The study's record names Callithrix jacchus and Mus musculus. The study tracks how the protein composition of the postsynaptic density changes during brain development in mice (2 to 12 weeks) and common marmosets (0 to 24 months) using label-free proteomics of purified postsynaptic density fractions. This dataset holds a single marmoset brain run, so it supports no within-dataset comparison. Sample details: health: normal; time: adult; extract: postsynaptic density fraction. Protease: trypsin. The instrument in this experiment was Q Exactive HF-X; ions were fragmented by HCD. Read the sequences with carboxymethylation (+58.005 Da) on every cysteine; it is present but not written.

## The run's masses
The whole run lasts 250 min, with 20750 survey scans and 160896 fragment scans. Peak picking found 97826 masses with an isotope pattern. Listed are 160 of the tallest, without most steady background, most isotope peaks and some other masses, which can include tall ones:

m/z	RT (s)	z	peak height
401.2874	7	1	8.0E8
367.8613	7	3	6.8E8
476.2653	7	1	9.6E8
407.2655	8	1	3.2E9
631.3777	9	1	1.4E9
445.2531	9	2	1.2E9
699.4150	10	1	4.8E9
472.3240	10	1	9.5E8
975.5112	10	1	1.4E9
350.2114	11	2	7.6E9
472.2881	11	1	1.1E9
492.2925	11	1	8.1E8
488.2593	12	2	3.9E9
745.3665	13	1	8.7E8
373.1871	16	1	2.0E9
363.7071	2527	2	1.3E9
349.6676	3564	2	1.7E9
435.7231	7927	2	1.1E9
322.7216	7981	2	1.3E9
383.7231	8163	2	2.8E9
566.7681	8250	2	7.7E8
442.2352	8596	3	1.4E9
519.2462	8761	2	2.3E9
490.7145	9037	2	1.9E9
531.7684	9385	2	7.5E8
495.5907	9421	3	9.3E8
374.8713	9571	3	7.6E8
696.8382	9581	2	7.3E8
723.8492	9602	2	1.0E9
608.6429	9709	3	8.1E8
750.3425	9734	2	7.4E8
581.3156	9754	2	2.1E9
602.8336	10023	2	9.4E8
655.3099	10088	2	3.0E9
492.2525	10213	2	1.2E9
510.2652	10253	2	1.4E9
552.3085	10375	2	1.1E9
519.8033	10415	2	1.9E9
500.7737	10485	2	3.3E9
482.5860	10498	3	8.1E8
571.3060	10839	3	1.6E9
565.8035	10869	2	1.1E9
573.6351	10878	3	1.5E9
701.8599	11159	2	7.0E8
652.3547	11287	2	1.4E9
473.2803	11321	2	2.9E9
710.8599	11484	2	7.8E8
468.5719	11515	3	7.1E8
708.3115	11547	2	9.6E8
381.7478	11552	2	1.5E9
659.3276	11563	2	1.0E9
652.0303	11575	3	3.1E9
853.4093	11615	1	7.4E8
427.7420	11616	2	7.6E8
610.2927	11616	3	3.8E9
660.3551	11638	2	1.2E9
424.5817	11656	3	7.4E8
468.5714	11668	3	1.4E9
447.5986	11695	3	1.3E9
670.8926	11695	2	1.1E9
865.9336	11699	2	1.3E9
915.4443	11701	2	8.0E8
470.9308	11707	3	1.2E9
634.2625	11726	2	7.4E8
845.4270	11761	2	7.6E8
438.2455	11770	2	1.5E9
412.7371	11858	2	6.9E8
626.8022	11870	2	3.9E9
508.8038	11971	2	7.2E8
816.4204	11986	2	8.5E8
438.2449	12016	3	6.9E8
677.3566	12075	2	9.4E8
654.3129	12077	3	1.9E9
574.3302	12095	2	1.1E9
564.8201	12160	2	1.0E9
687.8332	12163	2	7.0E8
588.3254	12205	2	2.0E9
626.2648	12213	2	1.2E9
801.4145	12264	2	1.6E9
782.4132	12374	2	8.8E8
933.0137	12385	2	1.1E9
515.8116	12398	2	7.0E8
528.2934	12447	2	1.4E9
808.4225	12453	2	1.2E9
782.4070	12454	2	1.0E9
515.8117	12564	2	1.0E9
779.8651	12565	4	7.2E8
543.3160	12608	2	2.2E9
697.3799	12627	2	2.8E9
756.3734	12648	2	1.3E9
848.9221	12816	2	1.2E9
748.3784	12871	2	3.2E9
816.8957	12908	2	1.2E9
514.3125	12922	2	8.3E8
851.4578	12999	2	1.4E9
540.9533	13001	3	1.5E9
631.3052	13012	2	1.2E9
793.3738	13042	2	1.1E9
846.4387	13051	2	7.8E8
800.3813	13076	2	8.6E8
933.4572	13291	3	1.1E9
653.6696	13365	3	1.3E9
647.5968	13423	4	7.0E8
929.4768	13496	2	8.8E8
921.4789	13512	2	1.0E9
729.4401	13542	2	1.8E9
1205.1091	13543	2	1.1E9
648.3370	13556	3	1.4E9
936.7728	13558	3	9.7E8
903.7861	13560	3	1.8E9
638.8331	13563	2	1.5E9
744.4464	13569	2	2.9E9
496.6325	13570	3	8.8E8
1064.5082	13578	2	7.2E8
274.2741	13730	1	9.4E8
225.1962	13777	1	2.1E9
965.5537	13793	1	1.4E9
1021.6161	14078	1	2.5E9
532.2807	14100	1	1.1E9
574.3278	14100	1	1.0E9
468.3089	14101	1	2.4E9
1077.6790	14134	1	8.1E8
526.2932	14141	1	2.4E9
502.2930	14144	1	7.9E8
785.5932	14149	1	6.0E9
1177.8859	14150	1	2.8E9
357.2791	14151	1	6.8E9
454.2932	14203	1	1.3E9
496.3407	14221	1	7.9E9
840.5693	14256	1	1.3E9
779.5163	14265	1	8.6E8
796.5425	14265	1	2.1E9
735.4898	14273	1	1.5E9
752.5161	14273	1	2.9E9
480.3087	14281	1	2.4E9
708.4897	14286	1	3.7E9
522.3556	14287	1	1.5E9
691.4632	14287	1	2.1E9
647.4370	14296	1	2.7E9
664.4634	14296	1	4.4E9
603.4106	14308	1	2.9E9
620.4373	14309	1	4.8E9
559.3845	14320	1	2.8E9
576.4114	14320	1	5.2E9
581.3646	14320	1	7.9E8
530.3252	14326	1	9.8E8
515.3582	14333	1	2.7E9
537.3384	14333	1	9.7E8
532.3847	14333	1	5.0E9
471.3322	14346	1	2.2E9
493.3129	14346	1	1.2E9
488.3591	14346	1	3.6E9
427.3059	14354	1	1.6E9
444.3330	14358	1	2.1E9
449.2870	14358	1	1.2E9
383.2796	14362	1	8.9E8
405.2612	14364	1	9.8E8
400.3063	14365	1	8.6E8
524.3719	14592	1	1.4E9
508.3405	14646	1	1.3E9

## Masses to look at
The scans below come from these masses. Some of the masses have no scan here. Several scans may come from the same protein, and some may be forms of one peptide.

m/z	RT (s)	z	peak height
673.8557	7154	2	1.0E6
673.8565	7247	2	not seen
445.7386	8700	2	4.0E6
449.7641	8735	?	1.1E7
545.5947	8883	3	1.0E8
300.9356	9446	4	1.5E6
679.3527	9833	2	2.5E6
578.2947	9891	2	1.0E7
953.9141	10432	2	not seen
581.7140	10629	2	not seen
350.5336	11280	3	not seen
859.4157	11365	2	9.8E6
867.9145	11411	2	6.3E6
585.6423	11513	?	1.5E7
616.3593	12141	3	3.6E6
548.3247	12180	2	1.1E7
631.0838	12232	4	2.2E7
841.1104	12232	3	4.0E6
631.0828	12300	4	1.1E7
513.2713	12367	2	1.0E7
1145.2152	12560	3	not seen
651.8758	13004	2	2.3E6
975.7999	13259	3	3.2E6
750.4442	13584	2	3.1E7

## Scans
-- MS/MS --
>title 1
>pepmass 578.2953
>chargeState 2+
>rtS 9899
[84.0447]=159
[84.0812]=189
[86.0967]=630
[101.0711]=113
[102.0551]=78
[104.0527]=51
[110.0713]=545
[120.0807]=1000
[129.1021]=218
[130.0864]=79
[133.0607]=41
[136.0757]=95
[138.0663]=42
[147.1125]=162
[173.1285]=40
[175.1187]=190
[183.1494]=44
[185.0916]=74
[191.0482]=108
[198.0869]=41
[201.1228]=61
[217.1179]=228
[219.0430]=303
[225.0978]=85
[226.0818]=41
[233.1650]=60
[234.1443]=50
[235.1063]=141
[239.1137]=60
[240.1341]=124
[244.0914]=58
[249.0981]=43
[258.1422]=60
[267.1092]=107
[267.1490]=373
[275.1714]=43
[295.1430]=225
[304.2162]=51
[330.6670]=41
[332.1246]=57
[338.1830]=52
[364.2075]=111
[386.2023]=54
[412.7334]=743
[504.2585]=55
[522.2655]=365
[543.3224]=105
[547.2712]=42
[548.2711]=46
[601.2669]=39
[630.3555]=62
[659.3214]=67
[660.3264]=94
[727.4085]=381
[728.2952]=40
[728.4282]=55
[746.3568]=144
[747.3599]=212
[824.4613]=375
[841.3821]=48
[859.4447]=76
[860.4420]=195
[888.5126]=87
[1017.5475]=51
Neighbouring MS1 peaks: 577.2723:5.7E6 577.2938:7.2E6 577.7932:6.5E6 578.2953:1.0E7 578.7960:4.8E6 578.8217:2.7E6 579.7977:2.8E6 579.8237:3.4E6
Top hit: GCLPPSPALSR
Confidence in the match: 99%
Source protein: Synaptopodin (SYNPO, A0A8I3X673)
Labelled peaks: L/I immonium at 86.10, y1 at 175.12, a2 at 191.05, b2 at 219.04, b3 at 332.12, y7²⁺ at 364.21, y8²⁺ at 412.73, y5 at 543.32, y6 at 630.36, y7 at 727.41, y8 at 824.46

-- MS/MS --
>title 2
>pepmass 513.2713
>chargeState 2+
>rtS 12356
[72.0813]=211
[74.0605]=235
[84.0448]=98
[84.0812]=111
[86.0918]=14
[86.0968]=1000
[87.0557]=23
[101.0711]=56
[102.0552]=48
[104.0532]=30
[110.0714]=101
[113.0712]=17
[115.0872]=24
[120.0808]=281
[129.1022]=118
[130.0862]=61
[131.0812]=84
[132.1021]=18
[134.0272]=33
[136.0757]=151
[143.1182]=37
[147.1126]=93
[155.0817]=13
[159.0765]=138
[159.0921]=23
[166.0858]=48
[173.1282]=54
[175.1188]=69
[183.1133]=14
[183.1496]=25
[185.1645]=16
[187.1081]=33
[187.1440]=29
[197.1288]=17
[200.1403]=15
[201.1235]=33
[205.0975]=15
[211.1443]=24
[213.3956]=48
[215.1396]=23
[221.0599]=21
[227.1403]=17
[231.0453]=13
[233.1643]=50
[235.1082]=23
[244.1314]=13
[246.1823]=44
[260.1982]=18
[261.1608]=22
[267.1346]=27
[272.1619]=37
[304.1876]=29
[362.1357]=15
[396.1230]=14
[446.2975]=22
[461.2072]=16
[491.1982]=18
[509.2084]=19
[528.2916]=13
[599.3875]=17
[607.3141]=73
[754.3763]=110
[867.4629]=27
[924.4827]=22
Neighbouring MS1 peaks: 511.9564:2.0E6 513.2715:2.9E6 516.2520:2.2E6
Top hit: TGLFCSLVK
Confidence in the match: 99%
Source protein: Diacylglycerol kinase (DGKB, A0A5K1UMH1)
Labelled peaks: V immonium at 72.08, a1 at 74.06, K-NH3 immonium at 84.08, L/I immonium at 86.10, F immonium at 120.08, y1-H2O at 129.10, y1-NH3 at 130.09, a2 at 131.08, y1 at 147.11, b2 at 159.08, SL-CO internal at 173.13, SL-H2O internal at 183.11, SL internal at 201.12, y4-NH3²⁺ at 215.14, LF-CO internal at 233.16, y2 at 246.18, LF internal at 261.16, b3 at 272.16, CSL internal at 362.14, FCS internal at 396.12, y4 at 446.30, CSLV internal at 461.21, LFCS internal at 509.21, y5 at 607.31, y6 at 754.38, y7 at 867.46, y8 at 924.48

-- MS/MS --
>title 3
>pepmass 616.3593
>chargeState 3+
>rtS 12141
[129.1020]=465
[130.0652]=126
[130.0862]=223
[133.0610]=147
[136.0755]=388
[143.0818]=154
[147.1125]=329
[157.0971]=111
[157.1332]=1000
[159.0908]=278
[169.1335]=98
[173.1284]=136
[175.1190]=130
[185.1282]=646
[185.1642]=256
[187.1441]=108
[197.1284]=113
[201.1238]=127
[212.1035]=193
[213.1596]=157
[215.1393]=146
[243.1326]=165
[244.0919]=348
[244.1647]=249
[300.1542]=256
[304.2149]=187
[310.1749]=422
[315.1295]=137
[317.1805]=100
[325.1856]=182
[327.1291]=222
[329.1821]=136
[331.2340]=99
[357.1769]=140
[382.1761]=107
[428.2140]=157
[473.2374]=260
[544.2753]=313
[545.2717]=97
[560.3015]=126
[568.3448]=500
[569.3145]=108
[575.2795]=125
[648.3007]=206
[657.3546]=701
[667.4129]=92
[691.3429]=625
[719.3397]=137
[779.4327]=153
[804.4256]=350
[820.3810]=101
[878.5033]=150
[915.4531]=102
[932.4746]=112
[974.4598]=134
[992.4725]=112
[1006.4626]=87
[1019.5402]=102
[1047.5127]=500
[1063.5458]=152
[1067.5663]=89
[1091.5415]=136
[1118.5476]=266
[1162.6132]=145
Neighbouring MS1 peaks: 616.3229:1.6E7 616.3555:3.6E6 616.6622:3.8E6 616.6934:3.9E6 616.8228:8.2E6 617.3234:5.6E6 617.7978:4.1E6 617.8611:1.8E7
Top hit: AASPVKPTSLDLVPNLPK
Confidence in the match: 90%
Source protein: Synaptopodin (SYNPO, A0A8I3X673)
Labelled peaks: y1-H2O at 129.10, y1-NH3 at 130.09, b2 at 143.08, y1 at 147.11, b3-H2O at 212.10, y2 at 244.16, y5 at 568.34, y6 at 667.41, y8-NH3 at 878.50, b11 at 1067.57

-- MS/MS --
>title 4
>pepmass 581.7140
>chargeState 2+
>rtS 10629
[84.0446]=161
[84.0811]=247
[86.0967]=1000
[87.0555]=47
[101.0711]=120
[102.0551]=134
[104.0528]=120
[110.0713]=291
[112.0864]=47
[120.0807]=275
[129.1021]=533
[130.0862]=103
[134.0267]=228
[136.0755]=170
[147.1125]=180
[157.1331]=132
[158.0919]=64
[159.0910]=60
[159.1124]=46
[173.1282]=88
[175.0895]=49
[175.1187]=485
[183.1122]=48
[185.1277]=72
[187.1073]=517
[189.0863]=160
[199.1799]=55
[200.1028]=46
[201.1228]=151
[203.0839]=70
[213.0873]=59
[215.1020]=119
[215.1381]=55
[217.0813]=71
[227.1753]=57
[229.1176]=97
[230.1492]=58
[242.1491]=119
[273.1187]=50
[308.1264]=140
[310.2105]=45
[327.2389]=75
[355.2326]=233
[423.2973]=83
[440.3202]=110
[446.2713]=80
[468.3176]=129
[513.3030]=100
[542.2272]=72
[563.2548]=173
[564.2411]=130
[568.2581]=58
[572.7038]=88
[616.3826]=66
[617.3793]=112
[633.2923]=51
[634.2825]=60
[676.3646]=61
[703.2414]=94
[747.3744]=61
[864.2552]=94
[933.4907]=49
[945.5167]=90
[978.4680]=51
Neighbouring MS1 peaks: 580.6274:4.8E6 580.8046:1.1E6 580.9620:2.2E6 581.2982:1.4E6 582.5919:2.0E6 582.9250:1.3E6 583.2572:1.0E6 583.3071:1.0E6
Top hit: QGLCCSFCK
Confidence in the match: 99%
Source protein: Diacylglycerol kinase (DGKB, A0A5K1UMH1)
Labelled peaks: Q-NH3 immonium at 84.04, K-NH3 immonium at 84.08, L/I immonium at 86.10, a1 at 101.07, F immonium at 120.08, y1-H2O at 129.10, y1-NH3 at 130.09, y1 at 147.11, a2 at 158.09, y2 at 308.13, y4 at 542.23, precursor-H2O²⁺ at 572.70, y5 at 703.24, y6 at 864.26

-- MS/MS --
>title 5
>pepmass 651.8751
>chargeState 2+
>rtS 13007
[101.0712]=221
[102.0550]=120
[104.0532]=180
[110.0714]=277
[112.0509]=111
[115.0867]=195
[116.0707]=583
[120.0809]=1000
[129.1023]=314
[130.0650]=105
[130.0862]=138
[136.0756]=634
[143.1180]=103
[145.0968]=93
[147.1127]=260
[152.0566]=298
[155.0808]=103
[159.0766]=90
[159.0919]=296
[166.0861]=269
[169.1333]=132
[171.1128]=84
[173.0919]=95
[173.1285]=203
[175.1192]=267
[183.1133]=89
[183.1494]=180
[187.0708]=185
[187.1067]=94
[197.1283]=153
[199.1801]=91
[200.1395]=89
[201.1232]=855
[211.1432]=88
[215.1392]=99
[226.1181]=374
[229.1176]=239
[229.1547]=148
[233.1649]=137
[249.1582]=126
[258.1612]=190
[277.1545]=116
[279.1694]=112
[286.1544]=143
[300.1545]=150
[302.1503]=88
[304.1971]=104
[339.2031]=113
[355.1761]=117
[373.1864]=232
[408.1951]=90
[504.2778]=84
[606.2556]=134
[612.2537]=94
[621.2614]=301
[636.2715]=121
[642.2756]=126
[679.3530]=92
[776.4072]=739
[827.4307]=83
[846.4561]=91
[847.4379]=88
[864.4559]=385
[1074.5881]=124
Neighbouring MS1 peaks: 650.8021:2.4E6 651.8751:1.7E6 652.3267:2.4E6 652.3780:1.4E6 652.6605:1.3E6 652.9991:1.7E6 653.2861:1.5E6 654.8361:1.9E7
Top hit: QHVELSLGPLLP
Confidence in the match: 55%
Source protein: Dynactin subunit 4 (DCTN4, U3FS87), if the peptide is right
Labelled peaks: a1 at 101.07, E immonium at 102.06, H immonium at 110.07, y1 at 116.07, y2-H2O at 211.14, y2 at 229.15, b8-H2O at 846.46, b8-NH3 at 847.44, b8 at 864.46, b10 at 1074.59

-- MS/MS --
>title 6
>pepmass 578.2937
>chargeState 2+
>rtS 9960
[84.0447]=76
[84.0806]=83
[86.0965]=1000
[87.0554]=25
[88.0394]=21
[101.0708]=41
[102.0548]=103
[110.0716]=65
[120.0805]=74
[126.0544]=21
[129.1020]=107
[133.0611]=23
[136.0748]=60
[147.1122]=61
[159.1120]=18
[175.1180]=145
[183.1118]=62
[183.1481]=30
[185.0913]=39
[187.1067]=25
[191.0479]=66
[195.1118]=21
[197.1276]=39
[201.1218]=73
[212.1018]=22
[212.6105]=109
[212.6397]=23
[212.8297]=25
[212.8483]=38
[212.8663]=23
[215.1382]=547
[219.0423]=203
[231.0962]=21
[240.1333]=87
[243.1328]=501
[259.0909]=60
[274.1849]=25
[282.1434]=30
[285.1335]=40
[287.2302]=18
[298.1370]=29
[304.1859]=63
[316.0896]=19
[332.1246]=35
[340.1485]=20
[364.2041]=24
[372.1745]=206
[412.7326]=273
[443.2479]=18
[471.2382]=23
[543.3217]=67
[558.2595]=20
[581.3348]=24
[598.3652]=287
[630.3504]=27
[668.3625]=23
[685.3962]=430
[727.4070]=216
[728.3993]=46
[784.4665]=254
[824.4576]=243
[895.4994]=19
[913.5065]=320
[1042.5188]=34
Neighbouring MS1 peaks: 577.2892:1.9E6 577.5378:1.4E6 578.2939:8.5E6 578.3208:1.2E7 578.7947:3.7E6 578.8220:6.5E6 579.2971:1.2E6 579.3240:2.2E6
The same precursor as scan 1. Shared peaks include scan 1's b3, y1, y5, y6, y7, y7²⁺, y8 and y8²⁺.
Top hit: GCLPPSPALSR
Confidence in the match: 99%
Source protein: Synaptopodin (SYNPO, A0A8I3X673)
Labelled peaks: L/I immonium at 86.10, y1 at 175.12, a2 at 191.05, b2 at 219.04, PPS internal at 282.14, b3 at 332.12, y7²⁺ at 364.20, y8²⁺ at 412.73, y5 at 543.32, y6 at 630.35, y7 at 727.41, y8 at 824.46

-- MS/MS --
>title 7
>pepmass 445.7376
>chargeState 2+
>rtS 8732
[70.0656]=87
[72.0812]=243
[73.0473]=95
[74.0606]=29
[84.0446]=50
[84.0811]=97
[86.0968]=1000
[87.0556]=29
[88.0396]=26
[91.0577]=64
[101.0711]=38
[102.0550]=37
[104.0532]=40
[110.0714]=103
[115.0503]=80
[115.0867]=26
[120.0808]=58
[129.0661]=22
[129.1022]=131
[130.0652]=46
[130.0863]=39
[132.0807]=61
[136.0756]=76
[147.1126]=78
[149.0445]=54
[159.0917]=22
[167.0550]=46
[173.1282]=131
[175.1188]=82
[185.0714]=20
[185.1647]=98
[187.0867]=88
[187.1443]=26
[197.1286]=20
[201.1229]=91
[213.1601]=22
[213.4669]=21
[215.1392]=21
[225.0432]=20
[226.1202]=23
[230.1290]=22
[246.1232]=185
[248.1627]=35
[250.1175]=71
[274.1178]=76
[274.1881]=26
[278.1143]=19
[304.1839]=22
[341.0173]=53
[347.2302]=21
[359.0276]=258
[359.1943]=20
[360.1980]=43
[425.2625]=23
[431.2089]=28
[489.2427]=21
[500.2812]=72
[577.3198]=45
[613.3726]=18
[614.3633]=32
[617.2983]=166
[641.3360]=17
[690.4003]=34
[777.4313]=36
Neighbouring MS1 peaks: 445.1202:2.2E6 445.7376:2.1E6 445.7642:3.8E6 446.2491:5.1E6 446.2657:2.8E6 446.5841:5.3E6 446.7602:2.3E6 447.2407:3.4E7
Top hit: no reliable match

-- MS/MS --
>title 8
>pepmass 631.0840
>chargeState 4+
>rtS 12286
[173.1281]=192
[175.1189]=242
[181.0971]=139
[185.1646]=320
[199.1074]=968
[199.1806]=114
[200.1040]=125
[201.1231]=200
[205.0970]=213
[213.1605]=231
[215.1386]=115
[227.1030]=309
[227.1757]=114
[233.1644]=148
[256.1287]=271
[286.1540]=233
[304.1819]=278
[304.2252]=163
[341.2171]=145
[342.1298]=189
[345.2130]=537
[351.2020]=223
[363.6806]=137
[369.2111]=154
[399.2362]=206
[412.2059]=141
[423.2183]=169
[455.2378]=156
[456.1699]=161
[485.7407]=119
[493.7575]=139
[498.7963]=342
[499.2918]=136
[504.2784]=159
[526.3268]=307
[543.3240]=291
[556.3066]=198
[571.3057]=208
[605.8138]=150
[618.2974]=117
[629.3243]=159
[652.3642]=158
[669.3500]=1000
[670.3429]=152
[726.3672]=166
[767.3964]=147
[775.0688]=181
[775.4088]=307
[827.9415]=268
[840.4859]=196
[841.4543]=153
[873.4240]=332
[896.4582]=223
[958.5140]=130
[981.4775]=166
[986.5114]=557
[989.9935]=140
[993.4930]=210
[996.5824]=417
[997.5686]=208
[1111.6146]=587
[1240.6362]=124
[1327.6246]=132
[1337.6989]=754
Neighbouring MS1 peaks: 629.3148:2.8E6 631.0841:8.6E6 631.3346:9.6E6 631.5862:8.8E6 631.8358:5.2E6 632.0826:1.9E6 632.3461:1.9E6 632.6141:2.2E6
Top hit: TPPASLYHGFLPEN(+0.98)GVLRPEPTK
Confidence in the match: 90%
Source protein: Synaptopodin (SYNPO, A0A8I3X673)
Labelled peaks: SL-CO internal at 173.13, b2-H2O at 181.10, VL-CO internal at 185.16, b2 at 199.11, SL internal at 201.12, GF internal at 205.10, VL internal at 213.16, PE internal at 227.10, PAS internal at 256.13, y5²⁺ at 286.15, PEN(+0.98) internal at 342.13, y3 at 345.21, PASL internal at 369.21, HGFL internal at 455.24, y9²⁺ at 498.80, y10²⁺ at 556.31, y5 at 571.31, y22⁴⁺ at 605.81, PPASLY internal at 629.32, y12²⁺ at 669.35, b20³⁺ at 726.37, y21³⁺ at 775.07, y21³⁺ 13C at 775.41, y15²⁺ at 827.94, y7 at 840.49, y16²⁺ at 896.46, y9 at 996.58, y10 at 1111.61, y11 at 1240.64, y12 at 1337.70

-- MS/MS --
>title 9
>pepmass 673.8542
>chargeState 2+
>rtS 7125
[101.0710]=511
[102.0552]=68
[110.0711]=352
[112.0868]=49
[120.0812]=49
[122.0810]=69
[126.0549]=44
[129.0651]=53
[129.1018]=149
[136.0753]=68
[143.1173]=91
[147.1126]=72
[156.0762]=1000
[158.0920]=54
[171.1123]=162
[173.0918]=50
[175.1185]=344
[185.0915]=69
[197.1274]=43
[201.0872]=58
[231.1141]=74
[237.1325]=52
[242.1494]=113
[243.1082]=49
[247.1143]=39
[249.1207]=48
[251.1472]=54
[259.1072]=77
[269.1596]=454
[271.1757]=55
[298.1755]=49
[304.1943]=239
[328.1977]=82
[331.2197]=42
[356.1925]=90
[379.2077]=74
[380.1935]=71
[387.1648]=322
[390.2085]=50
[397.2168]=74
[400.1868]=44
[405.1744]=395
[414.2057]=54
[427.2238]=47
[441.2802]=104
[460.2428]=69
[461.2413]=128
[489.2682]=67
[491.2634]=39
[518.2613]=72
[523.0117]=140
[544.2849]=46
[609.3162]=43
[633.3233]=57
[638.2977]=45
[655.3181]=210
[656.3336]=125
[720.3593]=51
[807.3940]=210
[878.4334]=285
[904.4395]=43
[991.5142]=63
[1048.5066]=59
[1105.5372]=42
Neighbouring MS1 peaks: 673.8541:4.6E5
Top hit: LGAGGLASSAATSQR
Confidence in the match: 99%
Source protein: Proline-rich transmembrane protein 1 (PRRT1, U3C7X0)
Labelled peaks: Q immonium at 101.07, R-NH3 immonium at 112.09, a2 at 143.12, y1-NH3 at 158.09, b2 at 171.11, y1 at 175.12, b3 at 242.15, GAGG internal at 243.11, a5 at 328.20, b5 at 356.19, y3 at 390.21, y5-H2O at 544.28, y7 at 720.36, y8 at 807.39, y9 at 878.43, y10 at 991.51

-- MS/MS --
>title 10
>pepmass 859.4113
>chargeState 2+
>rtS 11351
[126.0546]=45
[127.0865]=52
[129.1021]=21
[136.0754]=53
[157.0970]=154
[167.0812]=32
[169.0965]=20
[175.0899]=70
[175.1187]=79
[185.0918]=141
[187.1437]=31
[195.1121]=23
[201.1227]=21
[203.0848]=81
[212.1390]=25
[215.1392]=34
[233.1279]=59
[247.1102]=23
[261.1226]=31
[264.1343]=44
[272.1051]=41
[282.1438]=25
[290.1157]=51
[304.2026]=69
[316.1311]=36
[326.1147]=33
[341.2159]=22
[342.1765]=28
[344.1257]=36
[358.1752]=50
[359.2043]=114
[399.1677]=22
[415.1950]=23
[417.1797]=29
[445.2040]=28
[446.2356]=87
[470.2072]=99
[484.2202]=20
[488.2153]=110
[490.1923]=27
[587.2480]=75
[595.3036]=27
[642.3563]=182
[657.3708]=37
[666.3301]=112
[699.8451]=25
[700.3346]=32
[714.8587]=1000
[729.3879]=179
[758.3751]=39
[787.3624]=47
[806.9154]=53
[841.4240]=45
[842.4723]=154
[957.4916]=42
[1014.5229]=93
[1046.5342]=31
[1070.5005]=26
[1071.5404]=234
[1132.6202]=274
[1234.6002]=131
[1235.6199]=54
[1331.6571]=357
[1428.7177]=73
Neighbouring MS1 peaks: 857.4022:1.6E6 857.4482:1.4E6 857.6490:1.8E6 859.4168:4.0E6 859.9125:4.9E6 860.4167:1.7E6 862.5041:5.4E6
Top hit: AMSPPYGGDISPVSPSR
Confidence in the match: 99%
Source protein: Synaptopodin (SYNPO, A0A8I3X673)
Labelled peaks: Y immonium at 136.08, SP-CO internal at 157.10, SP-H2O internal at 167.08, a2 at 175.09, y1 at 175.12, SP internal at 185.09, PP internal at 195.11, IS internal at 201.12, b2 at 203.08, PY-CO internal at 233.13, PY internal at 261.12, SPP-H2O internal at 264.13, b3-H2O at 272.11, SPP internal at 282.14, b3 at 290.12, MSP internal at 316.13, y3-NH3 at 342.18, PPY internal at 358.18, y3 at 359.20, PPYG internal at 415.20, SPPY internal at 445.20, y4 at 446.24, b5 at 484.22, PYGGD internal at 490.19, PPYGGD internal at 587.25, y6 at 642.36, y13²⁺ at 666.33, y14²⁺ at 714.86, y7 at 729.39, y15²⁺ at 758.38, y8 at 842.47, y9 at 957.49, y10 at 1014.52, y11 at 1071.54, y12 at 1234.60, y13 at 1331.66, y14 at 1428.72

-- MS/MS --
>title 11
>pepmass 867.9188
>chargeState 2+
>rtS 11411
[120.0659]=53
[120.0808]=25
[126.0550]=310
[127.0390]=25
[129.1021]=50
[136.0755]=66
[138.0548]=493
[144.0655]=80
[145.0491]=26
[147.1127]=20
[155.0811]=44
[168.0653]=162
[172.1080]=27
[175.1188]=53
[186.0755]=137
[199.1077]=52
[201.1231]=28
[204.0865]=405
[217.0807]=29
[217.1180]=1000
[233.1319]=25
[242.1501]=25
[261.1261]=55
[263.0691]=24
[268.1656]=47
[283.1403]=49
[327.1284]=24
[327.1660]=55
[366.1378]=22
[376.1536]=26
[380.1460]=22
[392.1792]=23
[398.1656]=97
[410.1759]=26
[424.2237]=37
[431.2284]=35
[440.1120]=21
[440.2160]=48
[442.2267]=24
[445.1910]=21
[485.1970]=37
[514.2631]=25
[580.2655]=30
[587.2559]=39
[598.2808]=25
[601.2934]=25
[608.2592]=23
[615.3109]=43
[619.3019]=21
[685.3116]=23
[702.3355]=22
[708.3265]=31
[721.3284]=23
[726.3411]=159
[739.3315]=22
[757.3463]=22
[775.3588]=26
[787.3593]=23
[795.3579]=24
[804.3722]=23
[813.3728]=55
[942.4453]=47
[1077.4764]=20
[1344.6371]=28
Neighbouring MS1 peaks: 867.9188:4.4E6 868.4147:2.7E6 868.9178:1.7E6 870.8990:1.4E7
Top hit: SSPGLYTSPGQDSLQPT
Confidence in the match: 75%
Source protein: Synaptopodin (SYNPO, A0A8I3X673), if the peptide is right
Labelled peaks: y1 at 120.07, Y immonium at 136.08, y2-H2O at 199.11, y2 at 217.12, PGL internal at 268.17, PGQ internal at 283.14, y3-H2O at 327.17, PGQD internal at 398.17, b5-H2O at 424.22, PGLY internal at 431.23, b5 at 442.23, PGQDS internal at 485.20, PGQDSL internal at 598.28, b8-H2O at 775.36, y9 at 942.45

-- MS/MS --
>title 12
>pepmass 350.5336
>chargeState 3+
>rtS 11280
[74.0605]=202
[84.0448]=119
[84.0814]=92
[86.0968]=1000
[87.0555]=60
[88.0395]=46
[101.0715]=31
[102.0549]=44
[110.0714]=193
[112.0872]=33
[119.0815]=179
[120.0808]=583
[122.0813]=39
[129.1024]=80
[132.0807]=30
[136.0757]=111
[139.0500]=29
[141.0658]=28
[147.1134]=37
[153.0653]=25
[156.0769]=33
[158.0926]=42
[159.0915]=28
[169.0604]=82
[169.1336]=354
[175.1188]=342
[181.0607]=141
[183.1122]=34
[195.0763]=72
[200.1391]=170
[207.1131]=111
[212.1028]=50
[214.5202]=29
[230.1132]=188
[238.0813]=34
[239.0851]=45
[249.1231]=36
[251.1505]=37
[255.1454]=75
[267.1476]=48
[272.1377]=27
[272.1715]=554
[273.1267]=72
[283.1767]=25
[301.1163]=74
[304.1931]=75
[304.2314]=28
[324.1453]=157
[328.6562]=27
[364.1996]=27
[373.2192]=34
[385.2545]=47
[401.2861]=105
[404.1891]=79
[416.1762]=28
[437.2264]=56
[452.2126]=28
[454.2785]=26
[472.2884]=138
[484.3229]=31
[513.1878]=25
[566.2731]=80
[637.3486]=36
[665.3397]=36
Top hit: WHLEVIPR
Confidence in the match: 99%
Source protein: Diacylglycerol kinase (DGKG, F7GI17)
Labelled peaks: E-H2O immonium at 84.04, L/I immonium at 86.10, E immonium at 102.05, H immonium at 110.07, R-NH3 immonium at 112.09, y1-NH3 at 158.09, W immonium at 159.09, y1 at 175.12, y2-NH3 at 255.15, y2 at 272.17, b2 at 324.15, y3 at 385.25, b3 at 437.23, y4 at 484.32, b4 at 566.27, a5 at 637.35, b5 at 665.34

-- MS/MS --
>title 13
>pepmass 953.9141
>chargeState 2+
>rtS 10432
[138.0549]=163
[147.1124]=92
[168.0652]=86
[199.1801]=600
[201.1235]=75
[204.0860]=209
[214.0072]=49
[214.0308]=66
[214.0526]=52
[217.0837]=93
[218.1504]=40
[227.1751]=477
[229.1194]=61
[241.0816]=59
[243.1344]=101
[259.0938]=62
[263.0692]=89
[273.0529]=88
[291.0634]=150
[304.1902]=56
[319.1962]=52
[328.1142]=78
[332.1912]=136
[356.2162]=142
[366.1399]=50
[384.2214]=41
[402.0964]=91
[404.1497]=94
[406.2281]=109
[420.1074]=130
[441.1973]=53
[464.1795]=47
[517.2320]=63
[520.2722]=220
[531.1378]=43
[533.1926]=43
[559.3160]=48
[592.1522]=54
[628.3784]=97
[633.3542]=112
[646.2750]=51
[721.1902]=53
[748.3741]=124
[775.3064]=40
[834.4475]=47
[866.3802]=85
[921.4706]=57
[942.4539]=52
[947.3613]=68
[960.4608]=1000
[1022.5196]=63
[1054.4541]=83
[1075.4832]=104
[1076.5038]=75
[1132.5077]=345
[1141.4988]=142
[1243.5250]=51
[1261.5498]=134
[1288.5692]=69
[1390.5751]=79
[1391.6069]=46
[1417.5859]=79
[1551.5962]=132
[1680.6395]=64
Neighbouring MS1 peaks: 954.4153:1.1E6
Top hit: LLECEEGDPDDINSTAK
Confidence in the match: 99%
Source protein: Dynactin subunit 4 (DCTN4, U3FS87)
Labelled peaks: y1 at 147.11, a2 at 199.18, y2-NH3 at 201.12, y2 at 218.15, b2 at 227.18, DI internal at 229.12, EE-H2O internal at 241.08, LE internal at 243.13, EE internal at 259.09, EC-CO internal at 263.07, EC-H2O internal at 273.05, EC internal at 291.06, y3 at 319.20, DPD internal at 328.11, b3 at 356.22, ECE-H2O internal at 402.10, LEC internal at 404.15, y4 at 406.23, ECE internal at 420.11, PDDI internal at 441.20, b4 at 517.23, y5 at 520.27, LECE internal at 533.19, y6 at 633.35, b5 at 646.28, y7 at 748.37, b6 at 775.31, y9-H2O at 942.45, b8 at 947.36, y9 at 960.46, y10 at 1075.48, y11 at 1132.51, y12-H2O at 1243.53, y12 at 1261.55, y13 at 1390.58, y14 at 1551.60, y15 at 1680.64

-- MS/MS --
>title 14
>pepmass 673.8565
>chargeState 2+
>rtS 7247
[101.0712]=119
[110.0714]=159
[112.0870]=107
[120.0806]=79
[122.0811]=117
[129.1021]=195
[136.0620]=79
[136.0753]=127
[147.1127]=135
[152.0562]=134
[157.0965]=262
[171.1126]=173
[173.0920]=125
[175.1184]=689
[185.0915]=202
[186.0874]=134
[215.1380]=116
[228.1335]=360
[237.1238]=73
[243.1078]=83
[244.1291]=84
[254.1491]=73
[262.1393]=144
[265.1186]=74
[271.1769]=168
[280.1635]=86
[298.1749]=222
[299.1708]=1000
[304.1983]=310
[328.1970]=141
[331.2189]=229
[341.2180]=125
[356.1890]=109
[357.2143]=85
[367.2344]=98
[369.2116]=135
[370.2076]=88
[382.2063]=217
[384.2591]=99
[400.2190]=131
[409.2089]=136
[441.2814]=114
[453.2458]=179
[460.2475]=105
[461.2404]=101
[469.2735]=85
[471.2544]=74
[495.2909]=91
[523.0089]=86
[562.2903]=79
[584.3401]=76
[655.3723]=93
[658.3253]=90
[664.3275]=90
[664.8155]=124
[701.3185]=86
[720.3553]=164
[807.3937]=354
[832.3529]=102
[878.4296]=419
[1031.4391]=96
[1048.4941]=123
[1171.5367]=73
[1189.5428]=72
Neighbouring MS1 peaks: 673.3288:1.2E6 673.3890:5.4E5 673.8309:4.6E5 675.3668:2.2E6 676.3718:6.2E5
The same precursor as scan 9, but 2 min later. Shared peaks include that scan's b2, b5, y1, y7, y8 and y9.
Top hit: LGAGGLASSAATSQR
Confidence in the match: 98%
Source protein: Proline-rich transmembrane protein 1 (PRRT1, U3C7X0)
Labelled peaks: Q immonium at 101.07, R-NH3 immonium at 112.09, b2 at 171.11, y1 at 175.12, GAG internal at 186.09, GGL internal at 228.13, GAGG internal at 243.11, AAT internal at 244.13, a4 at 271.18, b4 at 299.17, a5 at 328.20, b5 at 356.19, a6 at 441.28, b6 at 469.27, y5 at 562.29, y7 at 720.36, y8 at 807.39, y9 at 878.43

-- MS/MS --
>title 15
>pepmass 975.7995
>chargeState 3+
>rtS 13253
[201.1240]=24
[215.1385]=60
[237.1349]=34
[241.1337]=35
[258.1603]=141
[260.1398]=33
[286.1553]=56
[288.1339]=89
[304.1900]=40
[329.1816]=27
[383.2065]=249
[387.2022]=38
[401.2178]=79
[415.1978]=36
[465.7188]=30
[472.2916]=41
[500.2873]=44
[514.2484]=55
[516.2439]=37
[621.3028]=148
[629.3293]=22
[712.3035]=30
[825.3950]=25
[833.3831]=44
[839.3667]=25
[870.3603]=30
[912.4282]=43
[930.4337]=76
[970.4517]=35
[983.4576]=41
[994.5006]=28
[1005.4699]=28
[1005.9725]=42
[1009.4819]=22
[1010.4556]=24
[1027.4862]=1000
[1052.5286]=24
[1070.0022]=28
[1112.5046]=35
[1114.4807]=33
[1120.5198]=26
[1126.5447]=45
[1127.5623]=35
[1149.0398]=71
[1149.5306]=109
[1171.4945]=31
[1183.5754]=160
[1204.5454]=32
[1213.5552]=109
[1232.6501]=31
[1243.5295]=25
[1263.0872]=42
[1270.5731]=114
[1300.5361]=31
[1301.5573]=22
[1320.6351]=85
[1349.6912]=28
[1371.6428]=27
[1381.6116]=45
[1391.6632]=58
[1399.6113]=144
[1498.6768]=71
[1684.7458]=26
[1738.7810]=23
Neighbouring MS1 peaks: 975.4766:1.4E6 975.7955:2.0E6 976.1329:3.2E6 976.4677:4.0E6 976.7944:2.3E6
Top hit: ITWVEGTEASLSCVAHGVPPPDVSCVR
Confidence in the match: 99%
Source protein: Intercellular adhesion molecule 5 (ICAM5, F7ID92)
Labelled peaks: SL internal at 201.12, b2 at 215.14, WV-CO internal at 258.16, TW-CO internal at 260.14, WV internal at 286.16, TW internal at 288.13, b3-H2O at 383.21, TWV internal at 387.20, b3 at 401.22, WVE internal at 415.20, y8²⁺ at 465.72, a4 at 472.29, b4 at 500.29, y9²⁺ at 514.25, TWVE internal at 516.24, y5 at 621.30, b5 at 629.33, y7 at 833.38, y8-H2O at 912.43, y8 at 930.43, y19²⁺ at 1005.47, y19²⁺ 13C at 1005.97, y9-H2O at 1009.48, y9-NH3 at 1010.46, y9 at 1027.49, y20²⁺ at 1070.00, y21²⁺ at 1120.52, y10 at 1126.54, y22²⁺ at 1149.04, y11 at 1183.58, y23-H2O²⁺ at 1204.55, y23²⁺ at 1213.56, y24²⁺ at 1263.09, y12 at 1320.64, y13 at 1391.66, y16 at 1738.78

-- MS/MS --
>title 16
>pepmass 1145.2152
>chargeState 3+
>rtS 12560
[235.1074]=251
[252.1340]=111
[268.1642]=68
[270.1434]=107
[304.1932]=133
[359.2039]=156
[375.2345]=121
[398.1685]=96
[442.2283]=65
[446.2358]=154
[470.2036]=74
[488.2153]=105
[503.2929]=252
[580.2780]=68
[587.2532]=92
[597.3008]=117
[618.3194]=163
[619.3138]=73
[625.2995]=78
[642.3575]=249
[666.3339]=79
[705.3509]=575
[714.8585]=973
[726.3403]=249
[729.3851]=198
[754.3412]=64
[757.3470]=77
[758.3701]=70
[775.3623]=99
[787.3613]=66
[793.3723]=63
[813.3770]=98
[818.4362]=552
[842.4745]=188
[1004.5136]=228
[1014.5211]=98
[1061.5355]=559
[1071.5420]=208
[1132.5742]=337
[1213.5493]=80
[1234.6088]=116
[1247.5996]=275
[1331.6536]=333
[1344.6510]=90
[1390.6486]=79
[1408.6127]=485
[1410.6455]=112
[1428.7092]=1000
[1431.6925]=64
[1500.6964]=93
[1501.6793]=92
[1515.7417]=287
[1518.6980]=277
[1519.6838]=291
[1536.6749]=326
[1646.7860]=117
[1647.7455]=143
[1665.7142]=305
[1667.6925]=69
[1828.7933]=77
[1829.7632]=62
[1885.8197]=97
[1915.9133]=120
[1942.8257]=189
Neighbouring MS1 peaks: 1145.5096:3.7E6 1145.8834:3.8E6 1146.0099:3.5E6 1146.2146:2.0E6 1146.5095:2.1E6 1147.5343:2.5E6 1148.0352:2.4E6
Relative to scan 10, this peptide measures about 1715.82 Da heavier. Recurring here: that scan's y10, y11, y12, y13, y13²⁺, y14, y14²⁺ and y15²⁺.
Top hit: SSPGLYTSPGQDSLQPTAMSPPYGGDISPVSPSR
Confidence in the match: 90%
Source protein: Synaptopodin (SYNPO, A0A8I3X673)
Labelled peaks: PTA-H2O internal at 252.13, PGL internal at 268.16, PTA internal at 270.14, y3 at 359.20, PGQD internal at 398.17, b5 at 442.23, y4 at 446.24, PTAMS internal at 488.22, y6 at 642.36, y13²⁺ at 666.33, y14²⁺ at 714.86, y7 at 729.39, y15²⁺ at 758.37, b8-H2O at 775.36, b8 at 793.37, y8 at 842.47, y10 at 1014.52, y11 at 1071.54, y12 at 1234.61, y13 at 1331.65, b14 at 1390.65, y14 at 1428.71, b15-H2O at 1500.70, b15-NH3 at 1501.68, y15 at 1515.74, b15 at 1518.70, y16 at 1646.79, y19 at 1915.91

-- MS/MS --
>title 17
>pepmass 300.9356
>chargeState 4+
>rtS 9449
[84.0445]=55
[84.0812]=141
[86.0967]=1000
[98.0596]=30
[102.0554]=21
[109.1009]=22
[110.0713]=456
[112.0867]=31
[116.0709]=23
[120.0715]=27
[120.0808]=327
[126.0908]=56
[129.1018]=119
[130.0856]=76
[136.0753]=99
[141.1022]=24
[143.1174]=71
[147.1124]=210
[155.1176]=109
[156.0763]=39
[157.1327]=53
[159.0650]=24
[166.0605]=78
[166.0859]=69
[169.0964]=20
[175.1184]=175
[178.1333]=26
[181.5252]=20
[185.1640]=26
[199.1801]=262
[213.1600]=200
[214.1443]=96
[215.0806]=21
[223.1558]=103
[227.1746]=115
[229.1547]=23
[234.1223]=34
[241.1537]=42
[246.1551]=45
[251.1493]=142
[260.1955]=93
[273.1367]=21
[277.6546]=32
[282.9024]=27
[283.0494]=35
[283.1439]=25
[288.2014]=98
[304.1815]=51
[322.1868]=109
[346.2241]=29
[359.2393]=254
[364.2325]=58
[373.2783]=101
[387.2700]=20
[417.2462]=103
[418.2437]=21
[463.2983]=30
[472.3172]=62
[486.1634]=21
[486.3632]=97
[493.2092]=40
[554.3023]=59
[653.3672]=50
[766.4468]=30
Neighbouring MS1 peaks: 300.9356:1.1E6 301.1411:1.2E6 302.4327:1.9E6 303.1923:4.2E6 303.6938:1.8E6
Top hit: ALHILVHELR
Confidence in the match: 99%
Source protein: Transforming growth factor beta receptor associated protein 1 (TGFBRAP1, A0A8I4A064)
Labelled peaks: E-H2O immonium at 84.04, L/I immonium at 86.10, E immonium at 102.06, H immonium at 110.07, R-NH3 immonium at 112.09, a2 at 157.13, y1 at 175.12, y4²⁺ at 277.65, y2 at 288.20, b3 at 322.19, LHI internal at 364.23, y3 at 417.25, HILV internal at 463.30, y4 at 554.30, y5 at 653.37, y6 at 766.45

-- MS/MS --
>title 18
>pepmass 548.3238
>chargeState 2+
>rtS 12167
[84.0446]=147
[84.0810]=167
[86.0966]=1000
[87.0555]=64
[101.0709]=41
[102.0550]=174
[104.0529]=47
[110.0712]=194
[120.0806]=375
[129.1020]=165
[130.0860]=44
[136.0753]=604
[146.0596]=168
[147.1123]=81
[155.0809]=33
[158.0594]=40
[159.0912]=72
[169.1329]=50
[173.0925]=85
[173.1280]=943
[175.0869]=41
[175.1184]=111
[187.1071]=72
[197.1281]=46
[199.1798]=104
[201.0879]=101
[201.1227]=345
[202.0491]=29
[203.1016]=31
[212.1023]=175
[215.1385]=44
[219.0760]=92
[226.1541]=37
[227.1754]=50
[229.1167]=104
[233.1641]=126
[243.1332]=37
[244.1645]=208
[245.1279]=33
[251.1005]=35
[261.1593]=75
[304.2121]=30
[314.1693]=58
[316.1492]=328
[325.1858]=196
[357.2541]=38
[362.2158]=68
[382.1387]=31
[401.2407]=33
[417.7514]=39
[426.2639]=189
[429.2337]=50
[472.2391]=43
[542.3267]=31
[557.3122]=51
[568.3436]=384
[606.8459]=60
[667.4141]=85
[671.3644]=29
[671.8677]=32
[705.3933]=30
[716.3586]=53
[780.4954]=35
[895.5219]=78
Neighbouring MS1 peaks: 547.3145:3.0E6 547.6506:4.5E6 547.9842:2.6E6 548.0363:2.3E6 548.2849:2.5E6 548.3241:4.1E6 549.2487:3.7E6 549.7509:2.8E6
Against scan 3, this peptide measures about 751.42 Da lighter. The peaks in common include that scan's y1, y2, y5 and y6. Shifted by that mass: that scan's b11 to 316.15 (b3 here).
Top hit: SLDLVPNLPK
Confidence in the match: 99%
Source protein: Synaptopodin (SYNPO, A0A8I3X673)
Labelled peaks: K-NH3 immonium at 84.08, L/I immonium at 86.10, N immonium at 87.06, y1-H2O at 129.10, y1-NH3 at 130.09, y1 at 147.11, VP-CO internal at 169.13, a2 at 173.13, VP internal at 197.13, b2 at 201.12, PN internal at 212.10, y2-H2O at 226.15, LD internal at 229.12, y2 at 244.16, b3 at 316.15, PNL internal at 325.19, a4 at 401.24, b4 at 429.23, y5 at 568.34, y6 at 667.41, y7 at 780.50, y8 at 895.52

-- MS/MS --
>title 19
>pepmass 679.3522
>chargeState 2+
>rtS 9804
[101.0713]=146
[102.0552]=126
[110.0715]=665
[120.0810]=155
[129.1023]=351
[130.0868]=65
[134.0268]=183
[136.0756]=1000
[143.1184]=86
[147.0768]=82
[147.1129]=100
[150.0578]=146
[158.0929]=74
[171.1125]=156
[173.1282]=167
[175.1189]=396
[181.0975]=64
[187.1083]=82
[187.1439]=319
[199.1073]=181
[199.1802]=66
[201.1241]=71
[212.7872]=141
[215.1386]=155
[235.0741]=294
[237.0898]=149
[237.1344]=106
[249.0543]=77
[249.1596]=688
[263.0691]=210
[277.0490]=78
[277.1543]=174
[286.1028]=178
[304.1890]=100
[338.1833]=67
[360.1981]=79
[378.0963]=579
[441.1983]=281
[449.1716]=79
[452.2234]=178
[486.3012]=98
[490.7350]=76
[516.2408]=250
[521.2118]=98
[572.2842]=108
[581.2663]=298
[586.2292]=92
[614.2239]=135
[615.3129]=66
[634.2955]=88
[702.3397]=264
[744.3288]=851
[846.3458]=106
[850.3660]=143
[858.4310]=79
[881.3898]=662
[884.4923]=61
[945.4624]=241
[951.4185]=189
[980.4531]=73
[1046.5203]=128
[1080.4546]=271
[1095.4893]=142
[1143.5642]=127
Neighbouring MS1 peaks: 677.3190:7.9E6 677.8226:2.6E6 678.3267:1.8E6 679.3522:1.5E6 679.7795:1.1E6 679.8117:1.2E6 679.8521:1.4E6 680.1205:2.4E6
Top hit: TLPTSGVSVPEDR
Confidence in the match: 99%
Source protein: Diacylglycerol kinase (DGKB, A0A5K1UMH1)
Labelled peaks: E immonium at 102.06, y1-NH3 at 158.09, y1 at 175.12, a2 at 187.14, b2 at 215.14, y4 at 516.24, y11²⁺ at 572.28, y5 at 615.31, y6 at 702.34, y8 at 858.43, y9 at 945.46, y10 at 1046.52, y11 at 1143.56

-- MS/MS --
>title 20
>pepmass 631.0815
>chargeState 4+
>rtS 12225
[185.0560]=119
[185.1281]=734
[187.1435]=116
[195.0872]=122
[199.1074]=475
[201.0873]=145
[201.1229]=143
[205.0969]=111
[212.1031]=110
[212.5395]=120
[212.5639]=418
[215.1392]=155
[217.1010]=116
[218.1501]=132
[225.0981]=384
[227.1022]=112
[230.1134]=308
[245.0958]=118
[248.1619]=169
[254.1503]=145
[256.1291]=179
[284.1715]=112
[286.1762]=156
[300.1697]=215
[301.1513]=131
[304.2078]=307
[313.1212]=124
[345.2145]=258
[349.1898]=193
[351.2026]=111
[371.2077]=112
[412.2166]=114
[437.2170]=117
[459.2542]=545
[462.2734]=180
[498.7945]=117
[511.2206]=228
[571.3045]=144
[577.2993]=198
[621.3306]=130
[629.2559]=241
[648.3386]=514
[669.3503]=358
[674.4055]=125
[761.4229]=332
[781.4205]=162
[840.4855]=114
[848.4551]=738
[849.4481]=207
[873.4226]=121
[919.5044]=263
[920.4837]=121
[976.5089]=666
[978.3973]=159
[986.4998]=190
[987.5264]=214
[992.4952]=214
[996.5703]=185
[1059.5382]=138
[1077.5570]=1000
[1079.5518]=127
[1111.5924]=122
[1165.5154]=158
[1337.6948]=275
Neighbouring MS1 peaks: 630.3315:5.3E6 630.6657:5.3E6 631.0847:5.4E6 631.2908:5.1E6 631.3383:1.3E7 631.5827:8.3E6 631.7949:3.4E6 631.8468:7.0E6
Same precursor as scan 8. Recurring here: scan 8's y3, y5, y7, y9, y9²⁺, y10, y12 and y12²⁺.
Top hit: TPPASLYHGFLPEN(+0.98)GVLRPEPTK
Confidence in the match: 90%
Source protein: Synaptopodin (SYNPO, A0A8I3X673)
Labelled peaks: b2 at 199.11, y2 at 248.16, y3 at 345.21, b4-H2O at 349.19, y10³⁺ at 371.21, y9²⁺ at 498.79, y5 at 571.30, y12²⁺ at 669.35, y7 at 840.49, y9 at 996.57, y10 at 1111.59, y12 at 1337.69

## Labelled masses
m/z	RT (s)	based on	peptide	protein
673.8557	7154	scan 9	LGAGGLASSAATSQR	PRRT1
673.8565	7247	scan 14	LGAGGLASSAATSQR	PRRT1
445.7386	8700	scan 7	unlabelled	-
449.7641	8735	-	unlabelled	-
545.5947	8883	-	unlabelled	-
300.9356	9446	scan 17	ALHILVHELR	TGFBRAP1
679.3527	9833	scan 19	TLPTSGVSVPEDR	DGKB
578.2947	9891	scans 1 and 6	GCLPPSPALSR	SYNPO
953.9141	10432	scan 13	LLECEEGDPDDINSTAK	DCTN4
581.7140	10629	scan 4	QGLCCSFCK	DGKB
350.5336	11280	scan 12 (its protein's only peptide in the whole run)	WHLEVIPR	DGKG (rests on one peptide)
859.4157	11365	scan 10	AMSPPYGGDISPVSPSR	SYNPO
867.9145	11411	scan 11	SSPGLYTSPGQDSLQPT (uncertain)	SYNPO, if the peptide is right
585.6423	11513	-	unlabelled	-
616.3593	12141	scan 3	AASPVKPTSLDLVPNLPK	SYNPO
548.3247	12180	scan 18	SLDLVPNLPK	SYNPO
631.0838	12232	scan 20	TPPASLYHGFLPEN(+0.98)GVLRPEPTK	SYNPO
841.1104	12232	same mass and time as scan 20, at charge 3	TPPASLYHGFLPEN(+0.98)GVLRPEPTK	SYNPO
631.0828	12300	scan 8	TPPASLYHGFLPEN(+0.98)GVLRPEPTK	SYNPO
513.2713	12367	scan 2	TGLFCSLVK	DGKB
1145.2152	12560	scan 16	SSPGLYTSPGQDSLQPTAMSPPYGGDISPVSPSR	SYNPO
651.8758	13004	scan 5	QHVELSLGPLLP (uncertain)	DCTN4, if the peptide is right
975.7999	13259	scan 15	ITWVEGTEASLSCVAHGVPPPDVSCVR	ICAM5
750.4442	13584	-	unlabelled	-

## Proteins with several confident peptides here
- Scans 1, 3, 6, 8, 10, 16, 18 and 20: 6 peptides of Synaptopodin (SYNPO, A0A8I3X673). These scans cover residues 960-982, 1008-1036 and 1040-1073 of its 1318 residues. Scan 11 may belong here too.
- Scans 2, 4 and 19: 3 peptides of Diacylglycerol kinase (DGKB, A0A5K1UMH1). These scans cover residues 270-278, 379-391 and 787-795 of its 803 residues.